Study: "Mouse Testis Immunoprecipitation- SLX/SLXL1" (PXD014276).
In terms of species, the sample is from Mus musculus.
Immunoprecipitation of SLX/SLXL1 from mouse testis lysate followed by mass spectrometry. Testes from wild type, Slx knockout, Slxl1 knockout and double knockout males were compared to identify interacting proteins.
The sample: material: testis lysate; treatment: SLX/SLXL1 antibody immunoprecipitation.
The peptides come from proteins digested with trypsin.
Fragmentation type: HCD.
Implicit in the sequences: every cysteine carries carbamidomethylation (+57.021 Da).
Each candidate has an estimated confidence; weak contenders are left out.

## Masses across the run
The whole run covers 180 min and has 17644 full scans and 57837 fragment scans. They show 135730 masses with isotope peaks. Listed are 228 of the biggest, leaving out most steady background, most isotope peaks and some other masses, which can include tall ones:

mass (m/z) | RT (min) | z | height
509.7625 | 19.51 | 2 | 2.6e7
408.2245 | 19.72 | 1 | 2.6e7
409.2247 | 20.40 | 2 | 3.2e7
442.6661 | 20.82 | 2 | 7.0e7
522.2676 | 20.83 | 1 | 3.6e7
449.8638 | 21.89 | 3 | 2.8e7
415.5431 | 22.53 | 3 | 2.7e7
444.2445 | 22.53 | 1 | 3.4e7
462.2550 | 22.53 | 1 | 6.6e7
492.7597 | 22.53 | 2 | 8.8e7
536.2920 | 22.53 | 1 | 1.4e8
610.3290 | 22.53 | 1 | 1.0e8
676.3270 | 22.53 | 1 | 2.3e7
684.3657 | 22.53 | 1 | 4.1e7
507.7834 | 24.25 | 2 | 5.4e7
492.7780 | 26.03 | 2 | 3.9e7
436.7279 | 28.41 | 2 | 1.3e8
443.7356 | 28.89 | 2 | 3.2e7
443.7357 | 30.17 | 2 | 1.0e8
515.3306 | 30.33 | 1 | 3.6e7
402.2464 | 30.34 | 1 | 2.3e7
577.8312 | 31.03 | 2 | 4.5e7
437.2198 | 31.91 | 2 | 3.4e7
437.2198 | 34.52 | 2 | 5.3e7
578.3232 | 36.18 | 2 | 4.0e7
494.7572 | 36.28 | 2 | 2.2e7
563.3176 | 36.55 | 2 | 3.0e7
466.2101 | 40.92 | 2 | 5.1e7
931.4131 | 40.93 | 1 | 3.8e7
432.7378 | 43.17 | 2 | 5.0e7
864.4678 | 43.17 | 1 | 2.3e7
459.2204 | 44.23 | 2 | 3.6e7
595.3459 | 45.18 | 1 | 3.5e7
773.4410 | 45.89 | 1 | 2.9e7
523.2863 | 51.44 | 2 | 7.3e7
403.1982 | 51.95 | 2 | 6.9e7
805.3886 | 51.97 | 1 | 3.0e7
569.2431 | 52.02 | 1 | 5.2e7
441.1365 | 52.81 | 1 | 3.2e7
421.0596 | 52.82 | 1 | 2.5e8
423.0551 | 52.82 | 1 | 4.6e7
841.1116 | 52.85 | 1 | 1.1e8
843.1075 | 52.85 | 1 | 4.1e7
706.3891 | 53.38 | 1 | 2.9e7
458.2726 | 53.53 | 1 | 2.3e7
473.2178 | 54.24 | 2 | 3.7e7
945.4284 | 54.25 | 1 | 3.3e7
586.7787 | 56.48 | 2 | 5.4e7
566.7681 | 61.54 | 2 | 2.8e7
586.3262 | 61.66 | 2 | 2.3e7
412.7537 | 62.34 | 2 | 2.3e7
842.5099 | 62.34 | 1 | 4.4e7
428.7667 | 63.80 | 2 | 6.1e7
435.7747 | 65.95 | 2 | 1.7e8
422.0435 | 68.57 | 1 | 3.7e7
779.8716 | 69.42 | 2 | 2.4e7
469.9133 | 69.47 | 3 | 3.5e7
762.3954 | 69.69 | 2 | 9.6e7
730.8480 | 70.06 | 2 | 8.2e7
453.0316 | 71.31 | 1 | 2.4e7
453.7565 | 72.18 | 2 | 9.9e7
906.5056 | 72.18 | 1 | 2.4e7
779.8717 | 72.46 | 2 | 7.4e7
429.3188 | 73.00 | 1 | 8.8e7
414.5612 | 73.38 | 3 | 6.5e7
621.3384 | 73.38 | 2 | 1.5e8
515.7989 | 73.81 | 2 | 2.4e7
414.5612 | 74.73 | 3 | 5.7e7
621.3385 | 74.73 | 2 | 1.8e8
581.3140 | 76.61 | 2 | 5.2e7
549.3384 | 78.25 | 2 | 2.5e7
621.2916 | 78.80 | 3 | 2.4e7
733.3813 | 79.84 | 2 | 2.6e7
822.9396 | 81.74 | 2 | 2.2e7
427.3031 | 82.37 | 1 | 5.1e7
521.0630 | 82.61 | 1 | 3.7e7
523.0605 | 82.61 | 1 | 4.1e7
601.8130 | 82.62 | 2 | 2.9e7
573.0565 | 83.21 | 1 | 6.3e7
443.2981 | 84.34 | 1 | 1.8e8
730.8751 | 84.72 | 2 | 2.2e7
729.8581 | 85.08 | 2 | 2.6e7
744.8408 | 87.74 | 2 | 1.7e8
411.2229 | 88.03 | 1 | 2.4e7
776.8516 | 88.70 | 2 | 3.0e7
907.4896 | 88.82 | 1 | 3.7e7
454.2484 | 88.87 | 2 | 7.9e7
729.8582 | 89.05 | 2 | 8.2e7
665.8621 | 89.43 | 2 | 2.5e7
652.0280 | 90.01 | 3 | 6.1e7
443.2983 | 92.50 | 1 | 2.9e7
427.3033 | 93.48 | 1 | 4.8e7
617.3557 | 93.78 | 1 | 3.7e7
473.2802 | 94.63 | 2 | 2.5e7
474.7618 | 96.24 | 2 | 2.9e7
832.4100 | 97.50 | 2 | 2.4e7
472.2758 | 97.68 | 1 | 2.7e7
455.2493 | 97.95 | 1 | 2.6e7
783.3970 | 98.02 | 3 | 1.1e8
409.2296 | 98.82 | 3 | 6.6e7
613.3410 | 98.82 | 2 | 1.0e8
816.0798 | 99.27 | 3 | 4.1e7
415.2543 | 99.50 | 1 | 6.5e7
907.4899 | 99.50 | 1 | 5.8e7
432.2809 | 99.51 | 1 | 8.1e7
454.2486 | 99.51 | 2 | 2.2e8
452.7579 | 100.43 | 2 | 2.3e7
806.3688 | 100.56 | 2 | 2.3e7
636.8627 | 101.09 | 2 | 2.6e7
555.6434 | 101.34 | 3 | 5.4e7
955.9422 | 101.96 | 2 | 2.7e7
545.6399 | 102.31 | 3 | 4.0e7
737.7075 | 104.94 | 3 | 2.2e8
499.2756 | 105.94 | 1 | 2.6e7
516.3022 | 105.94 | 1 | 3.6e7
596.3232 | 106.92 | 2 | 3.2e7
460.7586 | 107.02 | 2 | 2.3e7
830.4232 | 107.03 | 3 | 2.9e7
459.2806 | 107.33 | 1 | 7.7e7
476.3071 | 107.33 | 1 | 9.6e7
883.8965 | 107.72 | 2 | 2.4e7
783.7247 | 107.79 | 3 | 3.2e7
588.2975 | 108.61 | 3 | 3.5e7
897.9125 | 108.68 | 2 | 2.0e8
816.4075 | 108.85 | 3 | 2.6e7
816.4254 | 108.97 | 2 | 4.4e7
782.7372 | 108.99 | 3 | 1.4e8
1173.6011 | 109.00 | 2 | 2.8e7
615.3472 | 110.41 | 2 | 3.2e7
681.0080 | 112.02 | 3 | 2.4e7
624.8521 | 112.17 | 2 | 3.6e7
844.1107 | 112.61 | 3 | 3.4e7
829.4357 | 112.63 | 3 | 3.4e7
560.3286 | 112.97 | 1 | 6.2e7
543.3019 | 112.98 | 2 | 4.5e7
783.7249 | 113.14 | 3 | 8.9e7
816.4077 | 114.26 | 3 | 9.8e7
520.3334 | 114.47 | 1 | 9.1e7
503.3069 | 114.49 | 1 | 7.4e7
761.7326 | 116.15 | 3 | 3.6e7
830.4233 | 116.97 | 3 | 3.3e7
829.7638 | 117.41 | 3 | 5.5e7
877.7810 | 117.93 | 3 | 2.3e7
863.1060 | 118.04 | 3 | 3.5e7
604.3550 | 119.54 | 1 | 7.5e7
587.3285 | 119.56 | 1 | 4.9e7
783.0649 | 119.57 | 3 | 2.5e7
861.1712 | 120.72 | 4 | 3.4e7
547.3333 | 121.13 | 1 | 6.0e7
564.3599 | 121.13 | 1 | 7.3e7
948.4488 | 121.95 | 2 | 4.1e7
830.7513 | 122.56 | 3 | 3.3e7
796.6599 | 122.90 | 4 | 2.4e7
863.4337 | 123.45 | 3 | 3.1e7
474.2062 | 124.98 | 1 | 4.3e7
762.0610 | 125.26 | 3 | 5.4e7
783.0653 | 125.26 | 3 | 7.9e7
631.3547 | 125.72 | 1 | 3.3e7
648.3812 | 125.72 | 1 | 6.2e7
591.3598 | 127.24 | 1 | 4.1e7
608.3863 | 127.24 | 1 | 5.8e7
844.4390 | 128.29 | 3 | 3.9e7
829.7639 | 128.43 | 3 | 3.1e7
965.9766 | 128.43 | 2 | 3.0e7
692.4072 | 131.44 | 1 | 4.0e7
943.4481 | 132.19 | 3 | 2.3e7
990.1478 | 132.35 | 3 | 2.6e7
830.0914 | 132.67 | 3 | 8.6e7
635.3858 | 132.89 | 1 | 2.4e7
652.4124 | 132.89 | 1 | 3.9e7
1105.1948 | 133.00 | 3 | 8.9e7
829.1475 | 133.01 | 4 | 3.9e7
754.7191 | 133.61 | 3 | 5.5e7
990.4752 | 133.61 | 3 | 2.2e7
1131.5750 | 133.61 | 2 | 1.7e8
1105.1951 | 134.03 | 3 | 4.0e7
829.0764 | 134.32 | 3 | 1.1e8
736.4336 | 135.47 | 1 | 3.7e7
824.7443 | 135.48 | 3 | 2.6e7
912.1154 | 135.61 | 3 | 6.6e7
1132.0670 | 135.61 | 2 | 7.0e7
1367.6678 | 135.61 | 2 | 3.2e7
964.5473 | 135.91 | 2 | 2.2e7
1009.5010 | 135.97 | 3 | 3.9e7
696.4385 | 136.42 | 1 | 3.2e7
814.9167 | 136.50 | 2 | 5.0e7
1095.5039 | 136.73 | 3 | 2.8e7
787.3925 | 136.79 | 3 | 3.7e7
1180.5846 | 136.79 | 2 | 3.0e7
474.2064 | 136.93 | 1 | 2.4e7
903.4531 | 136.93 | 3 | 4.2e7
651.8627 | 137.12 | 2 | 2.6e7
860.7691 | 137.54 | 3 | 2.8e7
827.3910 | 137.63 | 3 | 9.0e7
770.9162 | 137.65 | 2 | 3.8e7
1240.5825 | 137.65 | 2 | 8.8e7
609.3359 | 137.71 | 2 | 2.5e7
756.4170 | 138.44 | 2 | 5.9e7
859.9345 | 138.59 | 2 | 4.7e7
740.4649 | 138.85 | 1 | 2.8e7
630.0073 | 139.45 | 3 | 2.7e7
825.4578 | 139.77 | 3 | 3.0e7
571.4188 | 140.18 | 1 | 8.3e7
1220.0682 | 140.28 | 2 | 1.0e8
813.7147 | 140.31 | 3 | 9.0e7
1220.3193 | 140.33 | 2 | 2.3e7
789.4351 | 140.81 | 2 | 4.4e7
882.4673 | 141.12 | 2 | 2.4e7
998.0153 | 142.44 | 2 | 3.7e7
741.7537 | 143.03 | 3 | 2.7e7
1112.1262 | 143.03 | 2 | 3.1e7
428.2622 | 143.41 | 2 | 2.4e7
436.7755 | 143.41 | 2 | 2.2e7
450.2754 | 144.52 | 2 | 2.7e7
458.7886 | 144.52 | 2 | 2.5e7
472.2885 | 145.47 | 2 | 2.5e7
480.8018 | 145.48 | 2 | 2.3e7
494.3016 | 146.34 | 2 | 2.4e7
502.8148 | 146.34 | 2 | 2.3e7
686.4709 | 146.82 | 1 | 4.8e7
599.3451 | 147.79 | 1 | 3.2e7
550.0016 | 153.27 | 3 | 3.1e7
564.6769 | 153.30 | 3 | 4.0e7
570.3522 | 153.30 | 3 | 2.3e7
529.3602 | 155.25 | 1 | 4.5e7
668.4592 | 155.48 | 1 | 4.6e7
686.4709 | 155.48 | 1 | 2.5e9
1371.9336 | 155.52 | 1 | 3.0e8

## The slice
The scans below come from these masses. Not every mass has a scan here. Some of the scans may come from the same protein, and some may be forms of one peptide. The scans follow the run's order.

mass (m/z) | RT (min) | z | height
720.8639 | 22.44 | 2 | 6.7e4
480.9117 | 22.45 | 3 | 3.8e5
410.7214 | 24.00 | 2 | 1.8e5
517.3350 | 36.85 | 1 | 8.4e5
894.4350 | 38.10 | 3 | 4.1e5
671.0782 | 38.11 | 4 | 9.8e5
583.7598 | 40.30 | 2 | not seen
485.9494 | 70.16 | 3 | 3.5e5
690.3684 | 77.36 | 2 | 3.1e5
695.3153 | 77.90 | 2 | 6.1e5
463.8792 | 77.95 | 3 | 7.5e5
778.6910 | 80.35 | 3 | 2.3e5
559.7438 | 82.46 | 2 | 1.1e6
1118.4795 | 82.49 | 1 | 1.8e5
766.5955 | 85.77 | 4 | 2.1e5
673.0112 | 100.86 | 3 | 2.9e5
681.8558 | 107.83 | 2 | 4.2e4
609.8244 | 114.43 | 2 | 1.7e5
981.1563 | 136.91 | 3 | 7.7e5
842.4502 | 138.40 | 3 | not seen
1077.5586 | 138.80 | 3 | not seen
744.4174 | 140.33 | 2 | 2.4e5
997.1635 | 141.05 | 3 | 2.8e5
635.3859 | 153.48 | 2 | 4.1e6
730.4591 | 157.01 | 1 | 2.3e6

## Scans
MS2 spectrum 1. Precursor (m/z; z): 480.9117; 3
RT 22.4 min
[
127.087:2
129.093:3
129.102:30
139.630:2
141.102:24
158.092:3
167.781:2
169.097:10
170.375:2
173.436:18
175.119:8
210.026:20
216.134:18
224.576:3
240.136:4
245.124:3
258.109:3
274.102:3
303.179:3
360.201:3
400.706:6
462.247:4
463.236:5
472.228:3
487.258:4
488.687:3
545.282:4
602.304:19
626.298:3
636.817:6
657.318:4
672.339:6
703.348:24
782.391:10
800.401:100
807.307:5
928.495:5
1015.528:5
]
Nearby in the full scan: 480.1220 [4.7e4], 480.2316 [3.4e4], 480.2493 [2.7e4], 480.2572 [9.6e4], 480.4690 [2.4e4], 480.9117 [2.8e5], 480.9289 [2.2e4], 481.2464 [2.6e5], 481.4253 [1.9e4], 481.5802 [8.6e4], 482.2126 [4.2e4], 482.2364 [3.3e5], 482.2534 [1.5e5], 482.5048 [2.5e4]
Matched peaks:
175.119	y1
360.201	y3
545.282	y5
602.304	y6
703.348	y7
800.401	y8
400.706	y8 2+
928.495	y9
1015.528	y10
636.817	y13 2+
672.339	y14 2+
169.097	b2
240.136	b3
158.092	y1-NH3
782.391	y8-H2O
141.102	a2
216.134	int(SK)
258.109	int(AGE)
274.102	int(GES)
Interpretation: PAAGESKPTGGQQGR
Estimated probability: 0.99
Not ruled out: nothing close

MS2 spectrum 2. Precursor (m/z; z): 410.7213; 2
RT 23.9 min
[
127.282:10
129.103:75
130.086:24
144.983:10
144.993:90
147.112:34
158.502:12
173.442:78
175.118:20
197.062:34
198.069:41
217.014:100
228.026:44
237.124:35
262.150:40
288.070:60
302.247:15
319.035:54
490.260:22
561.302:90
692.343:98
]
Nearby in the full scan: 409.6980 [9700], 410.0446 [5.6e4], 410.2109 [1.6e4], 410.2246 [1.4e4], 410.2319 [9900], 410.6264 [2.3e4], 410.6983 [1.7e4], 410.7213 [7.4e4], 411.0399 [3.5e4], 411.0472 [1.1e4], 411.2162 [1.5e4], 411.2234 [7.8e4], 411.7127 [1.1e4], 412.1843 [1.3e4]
Matched peaks:
175.118	y1
262.150	y2
490.260	y4
561.302	y5
692.343	y6
237.124	y4-NH3 2+
Interpretation: KMAVESR
Estimated probability: 0.99
Not ruled out: nothing close

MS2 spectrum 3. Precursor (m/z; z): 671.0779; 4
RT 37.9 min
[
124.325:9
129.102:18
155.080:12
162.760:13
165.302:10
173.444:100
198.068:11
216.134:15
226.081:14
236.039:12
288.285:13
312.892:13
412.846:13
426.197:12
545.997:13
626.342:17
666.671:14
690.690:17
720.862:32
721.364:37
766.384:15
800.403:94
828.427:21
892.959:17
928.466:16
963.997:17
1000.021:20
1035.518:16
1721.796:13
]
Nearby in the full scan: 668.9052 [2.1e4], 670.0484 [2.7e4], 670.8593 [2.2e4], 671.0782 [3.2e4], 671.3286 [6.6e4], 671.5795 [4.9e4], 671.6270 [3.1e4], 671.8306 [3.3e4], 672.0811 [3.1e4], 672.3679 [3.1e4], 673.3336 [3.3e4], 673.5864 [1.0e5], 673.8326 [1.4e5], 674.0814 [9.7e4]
Matched peaks:
800.403	y8
720.862	y15 2+
828.427	y17 2+
892.959	y18 2+
928.466	y19 2+
963.997	y20 2+
666.671	y21 3+
226.081	b2-H2O
426.197	int(PAAGE)
721.364	y15 2+ iso1
Interpretation: ENSGPGAAAAAESKPAAGESKPTGGQQGR
Estimated probability: 0.90
Not ruled out: nothing close

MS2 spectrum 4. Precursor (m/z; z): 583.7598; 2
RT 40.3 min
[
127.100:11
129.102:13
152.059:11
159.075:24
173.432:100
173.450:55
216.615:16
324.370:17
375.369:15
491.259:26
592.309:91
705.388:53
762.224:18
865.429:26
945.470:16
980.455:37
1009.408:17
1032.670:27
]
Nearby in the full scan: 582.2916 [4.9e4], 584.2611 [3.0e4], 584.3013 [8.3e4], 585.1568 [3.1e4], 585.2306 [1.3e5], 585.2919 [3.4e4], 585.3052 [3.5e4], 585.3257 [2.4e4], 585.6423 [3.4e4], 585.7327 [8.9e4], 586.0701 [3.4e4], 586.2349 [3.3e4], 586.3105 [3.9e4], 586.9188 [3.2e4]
Matched peaks:
491.259	y4
592.309	y5
705.388	y6
865.429	y7
980.455	y8
159.075	a2
Interpretation: GEDCLTSQTR
Estimated probability: 0.99
Not ruled out: nothing close

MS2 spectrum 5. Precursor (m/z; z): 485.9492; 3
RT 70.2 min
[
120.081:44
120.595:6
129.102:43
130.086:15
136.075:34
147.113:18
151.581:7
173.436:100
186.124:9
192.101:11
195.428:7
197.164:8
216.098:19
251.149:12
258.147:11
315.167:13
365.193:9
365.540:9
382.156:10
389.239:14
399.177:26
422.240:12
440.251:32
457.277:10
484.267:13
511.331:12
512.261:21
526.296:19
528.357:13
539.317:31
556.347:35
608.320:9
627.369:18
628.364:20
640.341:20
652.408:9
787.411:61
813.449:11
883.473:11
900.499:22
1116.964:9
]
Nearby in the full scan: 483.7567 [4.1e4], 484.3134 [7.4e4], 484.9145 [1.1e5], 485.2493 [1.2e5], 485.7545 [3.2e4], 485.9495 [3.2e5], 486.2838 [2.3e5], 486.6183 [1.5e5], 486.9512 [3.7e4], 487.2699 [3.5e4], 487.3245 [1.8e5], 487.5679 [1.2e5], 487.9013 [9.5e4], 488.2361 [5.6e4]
Matched peaks:
147.113	y1
389.239	y3
526.296	y4
640.341	y5
787.411	y6
900.499	y7
457.277	b4
556.347	b5
129.102	y1-H2O
130.086	y1-NH3
258.147	y2-H2O
883.473	y7-NH3
440.251	b4-NH3
539.317	b5-NH3
652.408	b6-NH3
216.098	int(TN)
251.149	int(HL)
315.167	int(TNV)
365.193	int(NHL)
399.177	int(FNH)
512.261	int(LFNH)
120.081	imm F
Interpretation: KLTNVLFNHLEK
Estimated probability: 0.99
Not ruled out: nothing close

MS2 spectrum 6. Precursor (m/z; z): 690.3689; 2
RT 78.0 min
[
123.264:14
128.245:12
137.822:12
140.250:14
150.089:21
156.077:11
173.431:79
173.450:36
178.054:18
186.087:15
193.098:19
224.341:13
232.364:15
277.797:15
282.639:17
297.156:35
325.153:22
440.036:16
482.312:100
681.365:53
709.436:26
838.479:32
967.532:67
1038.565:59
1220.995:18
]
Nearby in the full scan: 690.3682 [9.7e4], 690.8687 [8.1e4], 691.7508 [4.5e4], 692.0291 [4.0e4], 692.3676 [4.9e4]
Matched peaks:
482.312	y4
709.436	y6
838.479	y7
967.532	y8
1038.565	y9
186.087	b2
325.153	b4-NH3
681.365	parent-H2O 2+
Interpretation: QGGVAEENLPPIR
Estimated probability: 0.99
Not ruled out: nothing close

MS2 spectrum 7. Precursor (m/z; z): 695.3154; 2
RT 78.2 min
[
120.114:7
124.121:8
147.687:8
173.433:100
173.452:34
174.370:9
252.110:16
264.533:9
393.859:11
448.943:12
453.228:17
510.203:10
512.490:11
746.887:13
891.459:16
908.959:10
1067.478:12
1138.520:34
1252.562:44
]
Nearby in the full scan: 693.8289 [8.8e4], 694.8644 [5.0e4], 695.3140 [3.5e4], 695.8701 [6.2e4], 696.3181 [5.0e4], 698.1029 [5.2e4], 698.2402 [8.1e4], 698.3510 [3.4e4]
Matched peaks:
453.228	y3
1067.478	y8
1138.520	y9
1252.562	y10
252.110	b2
Interpretation: HNAEELQDFMR
Estimated probability: 0.90
Not ruled out: nothing close

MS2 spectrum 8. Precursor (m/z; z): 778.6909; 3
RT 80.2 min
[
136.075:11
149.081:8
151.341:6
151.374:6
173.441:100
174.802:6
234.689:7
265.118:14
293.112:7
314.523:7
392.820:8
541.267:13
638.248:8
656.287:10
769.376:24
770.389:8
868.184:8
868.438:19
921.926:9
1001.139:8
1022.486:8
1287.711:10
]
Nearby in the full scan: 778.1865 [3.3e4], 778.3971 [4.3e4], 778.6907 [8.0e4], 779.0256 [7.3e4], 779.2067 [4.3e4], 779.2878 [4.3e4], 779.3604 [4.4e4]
Matched peaks:
541.267	y5
656.287	y6
769.376	y7
868.438	y8
293.112	b2
265.118	a2
136.075	imm Y
Interpretation: YEEAERDCTQAIVLDGSYSK
Estimated probability: 0.90
Not ruled out: nothing close

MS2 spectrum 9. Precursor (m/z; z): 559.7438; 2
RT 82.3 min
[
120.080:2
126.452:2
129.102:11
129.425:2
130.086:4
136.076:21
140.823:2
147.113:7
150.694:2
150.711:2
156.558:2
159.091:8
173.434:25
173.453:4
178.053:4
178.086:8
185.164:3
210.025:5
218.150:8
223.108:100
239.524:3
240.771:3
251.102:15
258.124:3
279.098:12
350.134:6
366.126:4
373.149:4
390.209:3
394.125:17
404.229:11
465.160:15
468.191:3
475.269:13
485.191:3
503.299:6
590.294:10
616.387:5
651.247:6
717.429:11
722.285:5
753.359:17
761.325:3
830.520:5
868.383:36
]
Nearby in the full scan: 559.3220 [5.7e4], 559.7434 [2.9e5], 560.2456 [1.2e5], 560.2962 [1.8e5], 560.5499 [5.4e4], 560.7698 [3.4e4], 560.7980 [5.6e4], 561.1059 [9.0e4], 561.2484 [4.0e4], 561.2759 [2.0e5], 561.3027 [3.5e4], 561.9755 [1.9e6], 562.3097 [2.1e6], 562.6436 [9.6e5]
Matched peaks:
147.113	y1
218.150	y2
404.229	y3
475.269	y4
590.294	y5
753.359	y6
868.383	y7
251.102	b2
366.126	b3
129.102	y1-H2O
130.086	y1-NH3
223.108	a2
258.124	int(AW)
279.098	int(YD)
350.134	int(YDA)
373.149	int(DAW)
394.125	int(DYD)
465.160	int(DYDA)
136.076	imm Y
159.091	imm W
Interpretation: SYDYDAWAK
Estimated probability: 0.99
Not ruled out: nothing close

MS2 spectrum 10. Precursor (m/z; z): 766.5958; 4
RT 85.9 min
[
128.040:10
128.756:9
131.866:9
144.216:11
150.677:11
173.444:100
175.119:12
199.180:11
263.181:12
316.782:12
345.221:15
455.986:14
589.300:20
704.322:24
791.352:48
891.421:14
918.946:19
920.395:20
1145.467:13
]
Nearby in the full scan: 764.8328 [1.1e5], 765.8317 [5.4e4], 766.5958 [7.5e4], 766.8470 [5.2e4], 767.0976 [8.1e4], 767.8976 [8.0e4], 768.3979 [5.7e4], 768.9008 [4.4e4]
Matched peaks:
175.119	y1
345.221	y3
589.300	y5
704.322	y6
791.352	y7
920.395	y8
199.180	a2
Interpretation: ILDELDKEDSTHDSLSQESESDEDGIR selected as M+1
Estimated probability: 0.60
Not ruled out: nothing close

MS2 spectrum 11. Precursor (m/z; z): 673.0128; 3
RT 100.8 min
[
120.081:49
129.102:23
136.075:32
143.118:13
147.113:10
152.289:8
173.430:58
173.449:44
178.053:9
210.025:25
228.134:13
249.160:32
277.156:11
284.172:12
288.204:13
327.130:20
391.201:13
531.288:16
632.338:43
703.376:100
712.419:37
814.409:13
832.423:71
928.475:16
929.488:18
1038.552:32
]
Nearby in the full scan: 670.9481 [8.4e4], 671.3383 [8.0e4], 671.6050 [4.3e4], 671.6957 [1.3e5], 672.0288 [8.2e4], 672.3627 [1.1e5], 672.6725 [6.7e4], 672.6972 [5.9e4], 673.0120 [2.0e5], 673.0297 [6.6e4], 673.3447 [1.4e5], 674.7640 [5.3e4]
Matched peaks:
288.204	y2
531.288	y4
632.338	y5
703.376	y6
832.423	y7
712.419	b6
1038.552	b9
814.409	y7-H2O
327.130	int(PDN)
120.081	imm F
Interpretation: KVLELEPDNFEATNELR
Estimated probability: 0.90
Not ruled out: nothing close

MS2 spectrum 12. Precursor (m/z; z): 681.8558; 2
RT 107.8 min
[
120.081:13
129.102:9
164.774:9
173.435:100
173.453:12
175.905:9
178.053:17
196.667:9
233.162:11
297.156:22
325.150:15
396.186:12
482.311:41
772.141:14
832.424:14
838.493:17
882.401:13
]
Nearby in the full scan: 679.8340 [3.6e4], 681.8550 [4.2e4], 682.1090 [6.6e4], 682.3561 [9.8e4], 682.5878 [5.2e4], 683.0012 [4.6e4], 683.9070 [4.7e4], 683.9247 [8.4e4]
Matched peaks:
482.311	y4
838.493	y7
325.150	b4
396.186	b5
297.156	a4
Interpretation: [Gln->pyro-Glu]-QGGVAEENLPPIR
Estimated probability: 0.90
Not ruled out: nothing close

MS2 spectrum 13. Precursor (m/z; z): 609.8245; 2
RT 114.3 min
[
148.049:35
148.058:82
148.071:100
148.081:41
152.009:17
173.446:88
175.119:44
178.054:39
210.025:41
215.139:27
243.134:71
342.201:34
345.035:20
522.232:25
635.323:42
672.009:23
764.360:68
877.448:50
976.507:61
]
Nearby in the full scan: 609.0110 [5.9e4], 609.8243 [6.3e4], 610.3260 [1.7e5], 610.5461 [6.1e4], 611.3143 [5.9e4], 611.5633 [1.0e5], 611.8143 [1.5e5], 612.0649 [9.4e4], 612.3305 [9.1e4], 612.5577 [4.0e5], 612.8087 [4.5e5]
Matched peaks:
175.119	y1
522.232	y4
635.323	y5
764.360	y6
877.448	y7
976.507	y8
243.134	b2
342.201	b3
215.139	a2
Interpretation: IEVIEIMTDR
Estimated probability: 0.99
Not ruled out: nothing close

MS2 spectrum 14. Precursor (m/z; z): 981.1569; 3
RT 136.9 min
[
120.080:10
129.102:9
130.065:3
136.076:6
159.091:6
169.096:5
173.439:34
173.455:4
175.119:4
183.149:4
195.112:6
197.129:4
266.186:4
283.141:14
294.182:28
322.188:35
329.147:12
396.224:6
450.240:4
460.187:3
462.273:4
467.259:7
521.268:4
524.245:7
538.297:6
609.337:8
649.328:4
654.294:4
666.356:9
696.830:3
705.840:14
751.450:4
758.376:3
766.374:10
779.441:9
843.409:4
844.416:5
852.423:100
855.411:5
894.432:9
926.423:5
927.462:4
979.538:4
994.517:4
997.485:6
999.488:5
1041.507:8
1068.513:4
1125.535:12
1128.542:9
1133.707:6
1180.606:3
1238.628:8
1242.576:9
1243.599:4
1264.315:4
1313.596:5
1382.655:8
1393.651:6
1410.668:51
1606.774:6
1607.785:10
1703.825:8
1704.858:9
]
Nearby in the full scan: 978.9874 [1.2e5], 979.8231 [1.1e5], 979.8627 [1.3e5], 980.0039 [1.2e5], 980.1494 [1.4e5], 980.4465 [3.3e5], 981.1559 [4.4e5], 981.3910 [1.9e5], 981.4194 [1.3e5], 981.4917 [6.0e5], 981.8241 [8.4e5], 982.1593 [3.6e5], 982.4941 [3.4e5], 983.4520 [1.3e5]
Matched peaks:
175.119	y1
322.188	y2
524.245	y4
766.374	y6
894.432	y7
1041.507	y8
1128.542	y9
1242.576	y10
1313.596	y11
1410.668	y12
705.840	y12 2+
1606.774	y14
1703.825	y15
852.423	y15 2+
329.147	b3
460.187	b4
855.411	b8
926.423	b9
997.485	b10
1068.513	b11
1125.535	b12
1238.628	b13
1393.651	y12-NH3
696.830	y12-H2O 2+
843.409	y15-H2O 2+
169.096	int(PA)
195.112	int(PP)
197.129	int(PV)
283.141	int(PGQ)
294.182	int(PPV)
396.224	int(PGQL)
462.273	int(PPVPA)
467.259	int(PGQLA)
538.297	int(PGQLAA)
120.080	imm F
1607.785	y14 iso1
Interpretation: AEQMPGQLAAAGLPPVPANSFQLESDFR
Estimated probability: 0.99
Not ruled out: nothing close

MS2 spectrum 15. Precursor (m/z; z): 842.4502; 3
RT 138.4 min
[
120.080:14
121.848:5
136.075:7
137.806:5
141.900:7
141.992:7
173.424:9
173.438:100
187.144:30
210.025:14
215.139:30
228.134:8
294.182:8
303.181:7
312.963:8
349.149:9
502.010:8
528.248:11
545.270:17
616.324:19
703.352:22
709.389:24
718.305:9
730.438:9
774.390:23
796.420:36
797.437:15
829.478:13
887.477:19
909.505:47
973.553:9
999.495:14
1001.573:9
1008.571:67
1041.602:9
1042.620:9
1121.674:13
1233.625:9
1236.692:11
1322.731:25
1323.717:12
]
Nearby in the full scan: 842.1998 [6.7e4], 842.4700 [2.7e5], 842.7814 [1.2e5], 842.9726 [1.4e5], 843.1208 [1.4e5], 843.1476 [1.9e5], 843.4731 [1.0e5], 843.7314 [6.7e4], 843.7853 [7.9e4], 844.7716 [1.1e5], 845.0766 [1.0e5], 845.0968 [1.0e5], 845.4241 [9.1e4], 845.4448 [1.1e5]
Matched peaks: no ion series assigned
Interpretation: none found
A peptide near this m/z would explain some peaks: TLFSNIVLSGGSTLFK (2+), giving b2 215.139, y2 294.182, y7 709.389, y8 796.420, y9 909.505, y10 1008.571, y13 1322.731

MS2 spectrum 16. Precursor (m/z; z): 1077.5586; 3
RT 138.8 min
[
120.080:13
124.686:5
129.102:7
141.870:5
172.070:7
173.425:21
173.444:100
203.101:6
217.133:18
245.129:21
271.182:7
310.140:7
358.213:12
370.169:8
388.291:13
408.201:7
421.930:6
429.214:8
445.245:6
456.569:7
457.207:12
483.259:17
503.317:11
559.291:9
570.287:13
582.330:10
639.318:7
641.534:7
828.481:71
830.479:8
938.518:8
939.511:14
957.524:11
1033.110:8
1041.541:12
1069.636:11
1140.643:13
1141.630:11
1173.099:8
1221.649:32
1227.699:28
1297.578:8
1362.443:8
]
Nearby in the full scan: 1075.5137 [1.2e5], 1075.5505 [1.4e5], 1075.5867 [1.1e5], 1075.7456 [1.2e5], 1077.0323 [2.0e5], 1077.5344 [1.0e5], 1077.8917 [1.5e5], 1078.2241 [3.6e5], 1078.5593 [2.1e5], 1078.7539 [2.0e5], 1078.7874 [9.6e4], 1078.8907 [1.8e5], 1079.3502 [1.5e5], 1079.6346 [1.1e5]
Matched peaks:
388.291	y3
503.317	y4
828.481	y7
1069.636	y9
1140.643	y10
1227.699	y11
1173.099	y21 2+
1221.649	y22 2+
129.102	y1-H2O
938.518	y8-H2O
939.511	y8-NH3
310.140	b3-H2O
457.207	b4-H2O
570.287	b5-H2O
203.101	a2
217.133	int(PF-CO)
245.129	int(PF)
358.213	int(PFL)
370.169	int(NPGT)
445.245	int(PFLS)
120.080	imm F
Interpretation: ETPFLSNPGTNLVFEDEISALQPEVDKLK
Estimated probability: 0.90
Not ruled out: nothing close

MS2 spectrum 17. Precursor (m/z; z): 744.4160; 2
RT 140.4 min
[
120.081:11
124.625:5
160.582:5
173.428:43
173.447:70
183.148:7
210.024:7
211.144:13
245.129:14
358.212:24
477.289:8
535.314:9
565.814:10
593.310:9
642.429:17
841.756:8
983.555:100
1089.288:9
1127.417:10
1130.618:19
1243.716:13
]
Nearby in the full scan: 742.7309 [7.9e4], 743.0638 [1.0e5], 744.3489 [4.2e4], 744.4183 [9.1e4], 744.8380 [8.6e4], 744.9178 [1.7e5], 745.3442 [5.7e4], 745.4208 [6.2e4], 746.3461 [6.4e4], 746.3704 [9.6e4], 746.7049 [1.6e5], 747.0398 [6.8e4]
Matched peaks:
642.429	y5
983.555	y8
1130.618	y9
565.814	y9 2+
1243.716	y10
245.129	b2
358.212	b3
183.148	int(PL-CO)
211.144	int(PL)
120.081	imm F
Interpretation: FPLFPEDILLQR
Estimated probability: 0.90
Not ruled out: nothing close

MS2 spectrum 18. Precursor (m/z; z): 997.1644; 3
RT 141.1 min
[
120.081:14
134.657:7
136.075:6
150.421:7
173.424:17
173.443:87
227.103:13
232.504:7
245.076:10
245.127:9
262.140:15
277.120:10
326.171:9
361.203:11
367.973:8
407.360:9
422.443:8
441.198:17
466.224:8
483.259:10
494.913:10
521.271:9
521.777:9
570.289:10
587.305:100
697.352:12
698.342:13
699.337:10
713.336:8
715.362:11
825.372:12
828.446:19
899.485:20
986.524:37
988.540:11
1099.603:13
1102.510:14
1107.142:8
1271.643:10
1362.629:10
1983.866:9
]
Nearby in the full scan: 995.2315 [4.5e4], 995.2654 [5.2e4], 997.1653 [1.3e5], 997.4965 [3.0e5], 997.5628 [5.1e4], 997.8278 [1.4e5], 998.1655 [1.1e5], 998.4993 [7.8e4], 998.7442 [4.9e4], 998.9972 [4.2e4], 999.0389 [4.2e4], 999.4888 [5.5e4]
Relative to scan 16, this peptide measures about 241.18 Da lighter. Moved by the same mass: scan 16's y4 to 262.140 (y2 here), y7 to 587.305 (y5 here), y9 to 828.446 (y7 here), y11 to 986.524 (y9 here).
Matched peaks:
262.140	y2
361.203	y3
587.305	y5
715.362	y6
828.446	y7
899.485	y8
986.524	y9
1099.603	y10
1271.643	b12
697.352	y6-H2O
698.342	y6-NH3
570.289	b5-H2O
227.103	int(PE)
245.076	int(ED)
245.127	int(PF)
277.120	int(FE)
326.171	int(PEV)
441.198	int(PEVD)
483.259	int(PGTNL)
120.081	imm F
Interpretation: ETPFLSNPGTNLVFEDEISALQPEVDK
Estimated probability: 0.90
Not ruled out: nothing close

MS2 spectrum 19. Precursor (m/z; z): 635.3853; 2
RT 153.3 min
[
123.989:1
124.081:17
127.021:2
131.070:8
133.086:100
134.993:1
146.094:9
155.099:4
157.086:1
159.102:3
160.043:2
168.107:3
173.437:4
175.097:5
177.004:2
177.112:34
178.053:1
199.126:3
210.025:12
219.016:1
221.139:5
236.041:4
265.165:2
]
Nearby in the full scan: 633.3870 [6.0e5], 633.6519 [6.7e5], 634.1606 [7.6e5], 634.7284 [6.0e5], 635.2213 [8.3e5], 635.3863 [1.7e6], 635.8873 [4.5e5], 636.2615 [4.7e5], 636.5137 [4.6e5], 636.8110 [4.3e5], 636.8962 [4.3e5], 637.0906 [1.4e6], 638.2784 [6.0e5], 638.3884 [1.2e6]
Matched peaks: no ion series assigned
Interpretation: QSRVLLNALQK
Estimated probability: 0.60
Not ruled out: nothing close

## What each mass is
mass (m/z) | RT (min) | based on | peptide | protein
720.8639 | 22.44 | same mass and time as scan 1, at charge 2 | PAAGESKPTGGQQGR | Rpap3
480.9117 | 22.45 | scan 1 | PAAGESKPTGGQQGR | Rpap3
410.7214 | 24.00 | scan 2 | KMAVESR | Sap18b
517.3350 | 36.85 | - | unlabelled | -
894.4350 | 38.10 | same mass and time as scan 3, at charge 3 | ENSGPGAAAAAESKPAAGESKPTGGQQGR | Rpap3
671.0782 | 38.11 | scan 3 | ENSGPGAAAAAESKPAAGESKPTGGQQGR | Rpap3
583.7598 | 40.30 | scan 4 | GEDCLTSQTR | Dnajc10
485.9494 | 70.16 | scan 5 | KLTNVLFNHLEK | Rpap3
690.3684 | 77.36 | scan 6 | QGGVAEENLPPIR | Rpap3
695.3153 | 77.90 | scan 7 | HNAEELQDFMR | Rpap3
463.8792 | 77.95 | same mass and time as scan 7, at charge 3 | HNAEELQDFMR | Rpap3
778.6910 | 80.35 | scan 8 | YEEAERDCTQAIVLDGSYSK | Rpap3
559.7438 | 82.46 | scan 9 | SYDYDAWAK | Rpap3
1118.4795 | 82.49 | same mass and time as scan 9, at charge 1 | SYDYDAWAK | Rpap3
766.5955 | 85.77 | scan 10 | ILDELDKEDSTHDSLSQESESDEDGIR selected as M+1 (uncertain) | Rpap3, if the peptide is right
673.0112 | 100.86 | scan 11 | KVLELEPDNFEATNELR | Rpap3
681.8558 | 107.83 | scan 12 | [Gln->pyro-Glu]-QGGVAEENLPPIR | Rpap3
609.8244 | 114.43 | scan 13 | IEVIEIMTDR | Hnrnpa1
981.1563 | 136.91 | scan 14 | AEQMPGQLAAAGLPPVPANSFQLESDFR | Rpap3
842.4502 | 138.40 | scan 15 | unlabelled | -
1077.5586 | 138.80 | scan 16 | ETPFLSNPGTNLVFEDEISALQPEVDKLK | Nt5e
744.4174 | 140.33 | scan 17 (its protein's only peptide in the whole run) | FPLFPEDILLQR | Klhl36 (rests on one peptide)
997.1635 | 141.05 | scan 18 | ETPFLSNPGTNLVFEDEISALQPEVDK | Nt5e
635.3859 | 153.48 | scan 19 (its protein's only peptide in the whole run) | QSRVLLNALQK (uncertain) | Dnhd1, if the peptide is right (rests on one peptide)
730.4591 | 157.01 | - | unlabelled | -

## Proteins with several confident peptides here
- Scans 1, 3, 5, 6, 7, 8, 9, 11, 12 and 14: 9 peptides of RNA polymerase II-associated protein 3 (Rpap3, Q9D706). These scans cover residues 16-26, 45-57, 88-96, 227-243, 253-281, 334-353, 525-552 and 632-643 of its 660 residues. Scan 10 may belong here too.
- Scans 16 and 18: 2 peptides of 5'-nucleotidase (Nt5e, Q61503). These scans cover residues 182-210 of its 576 residues.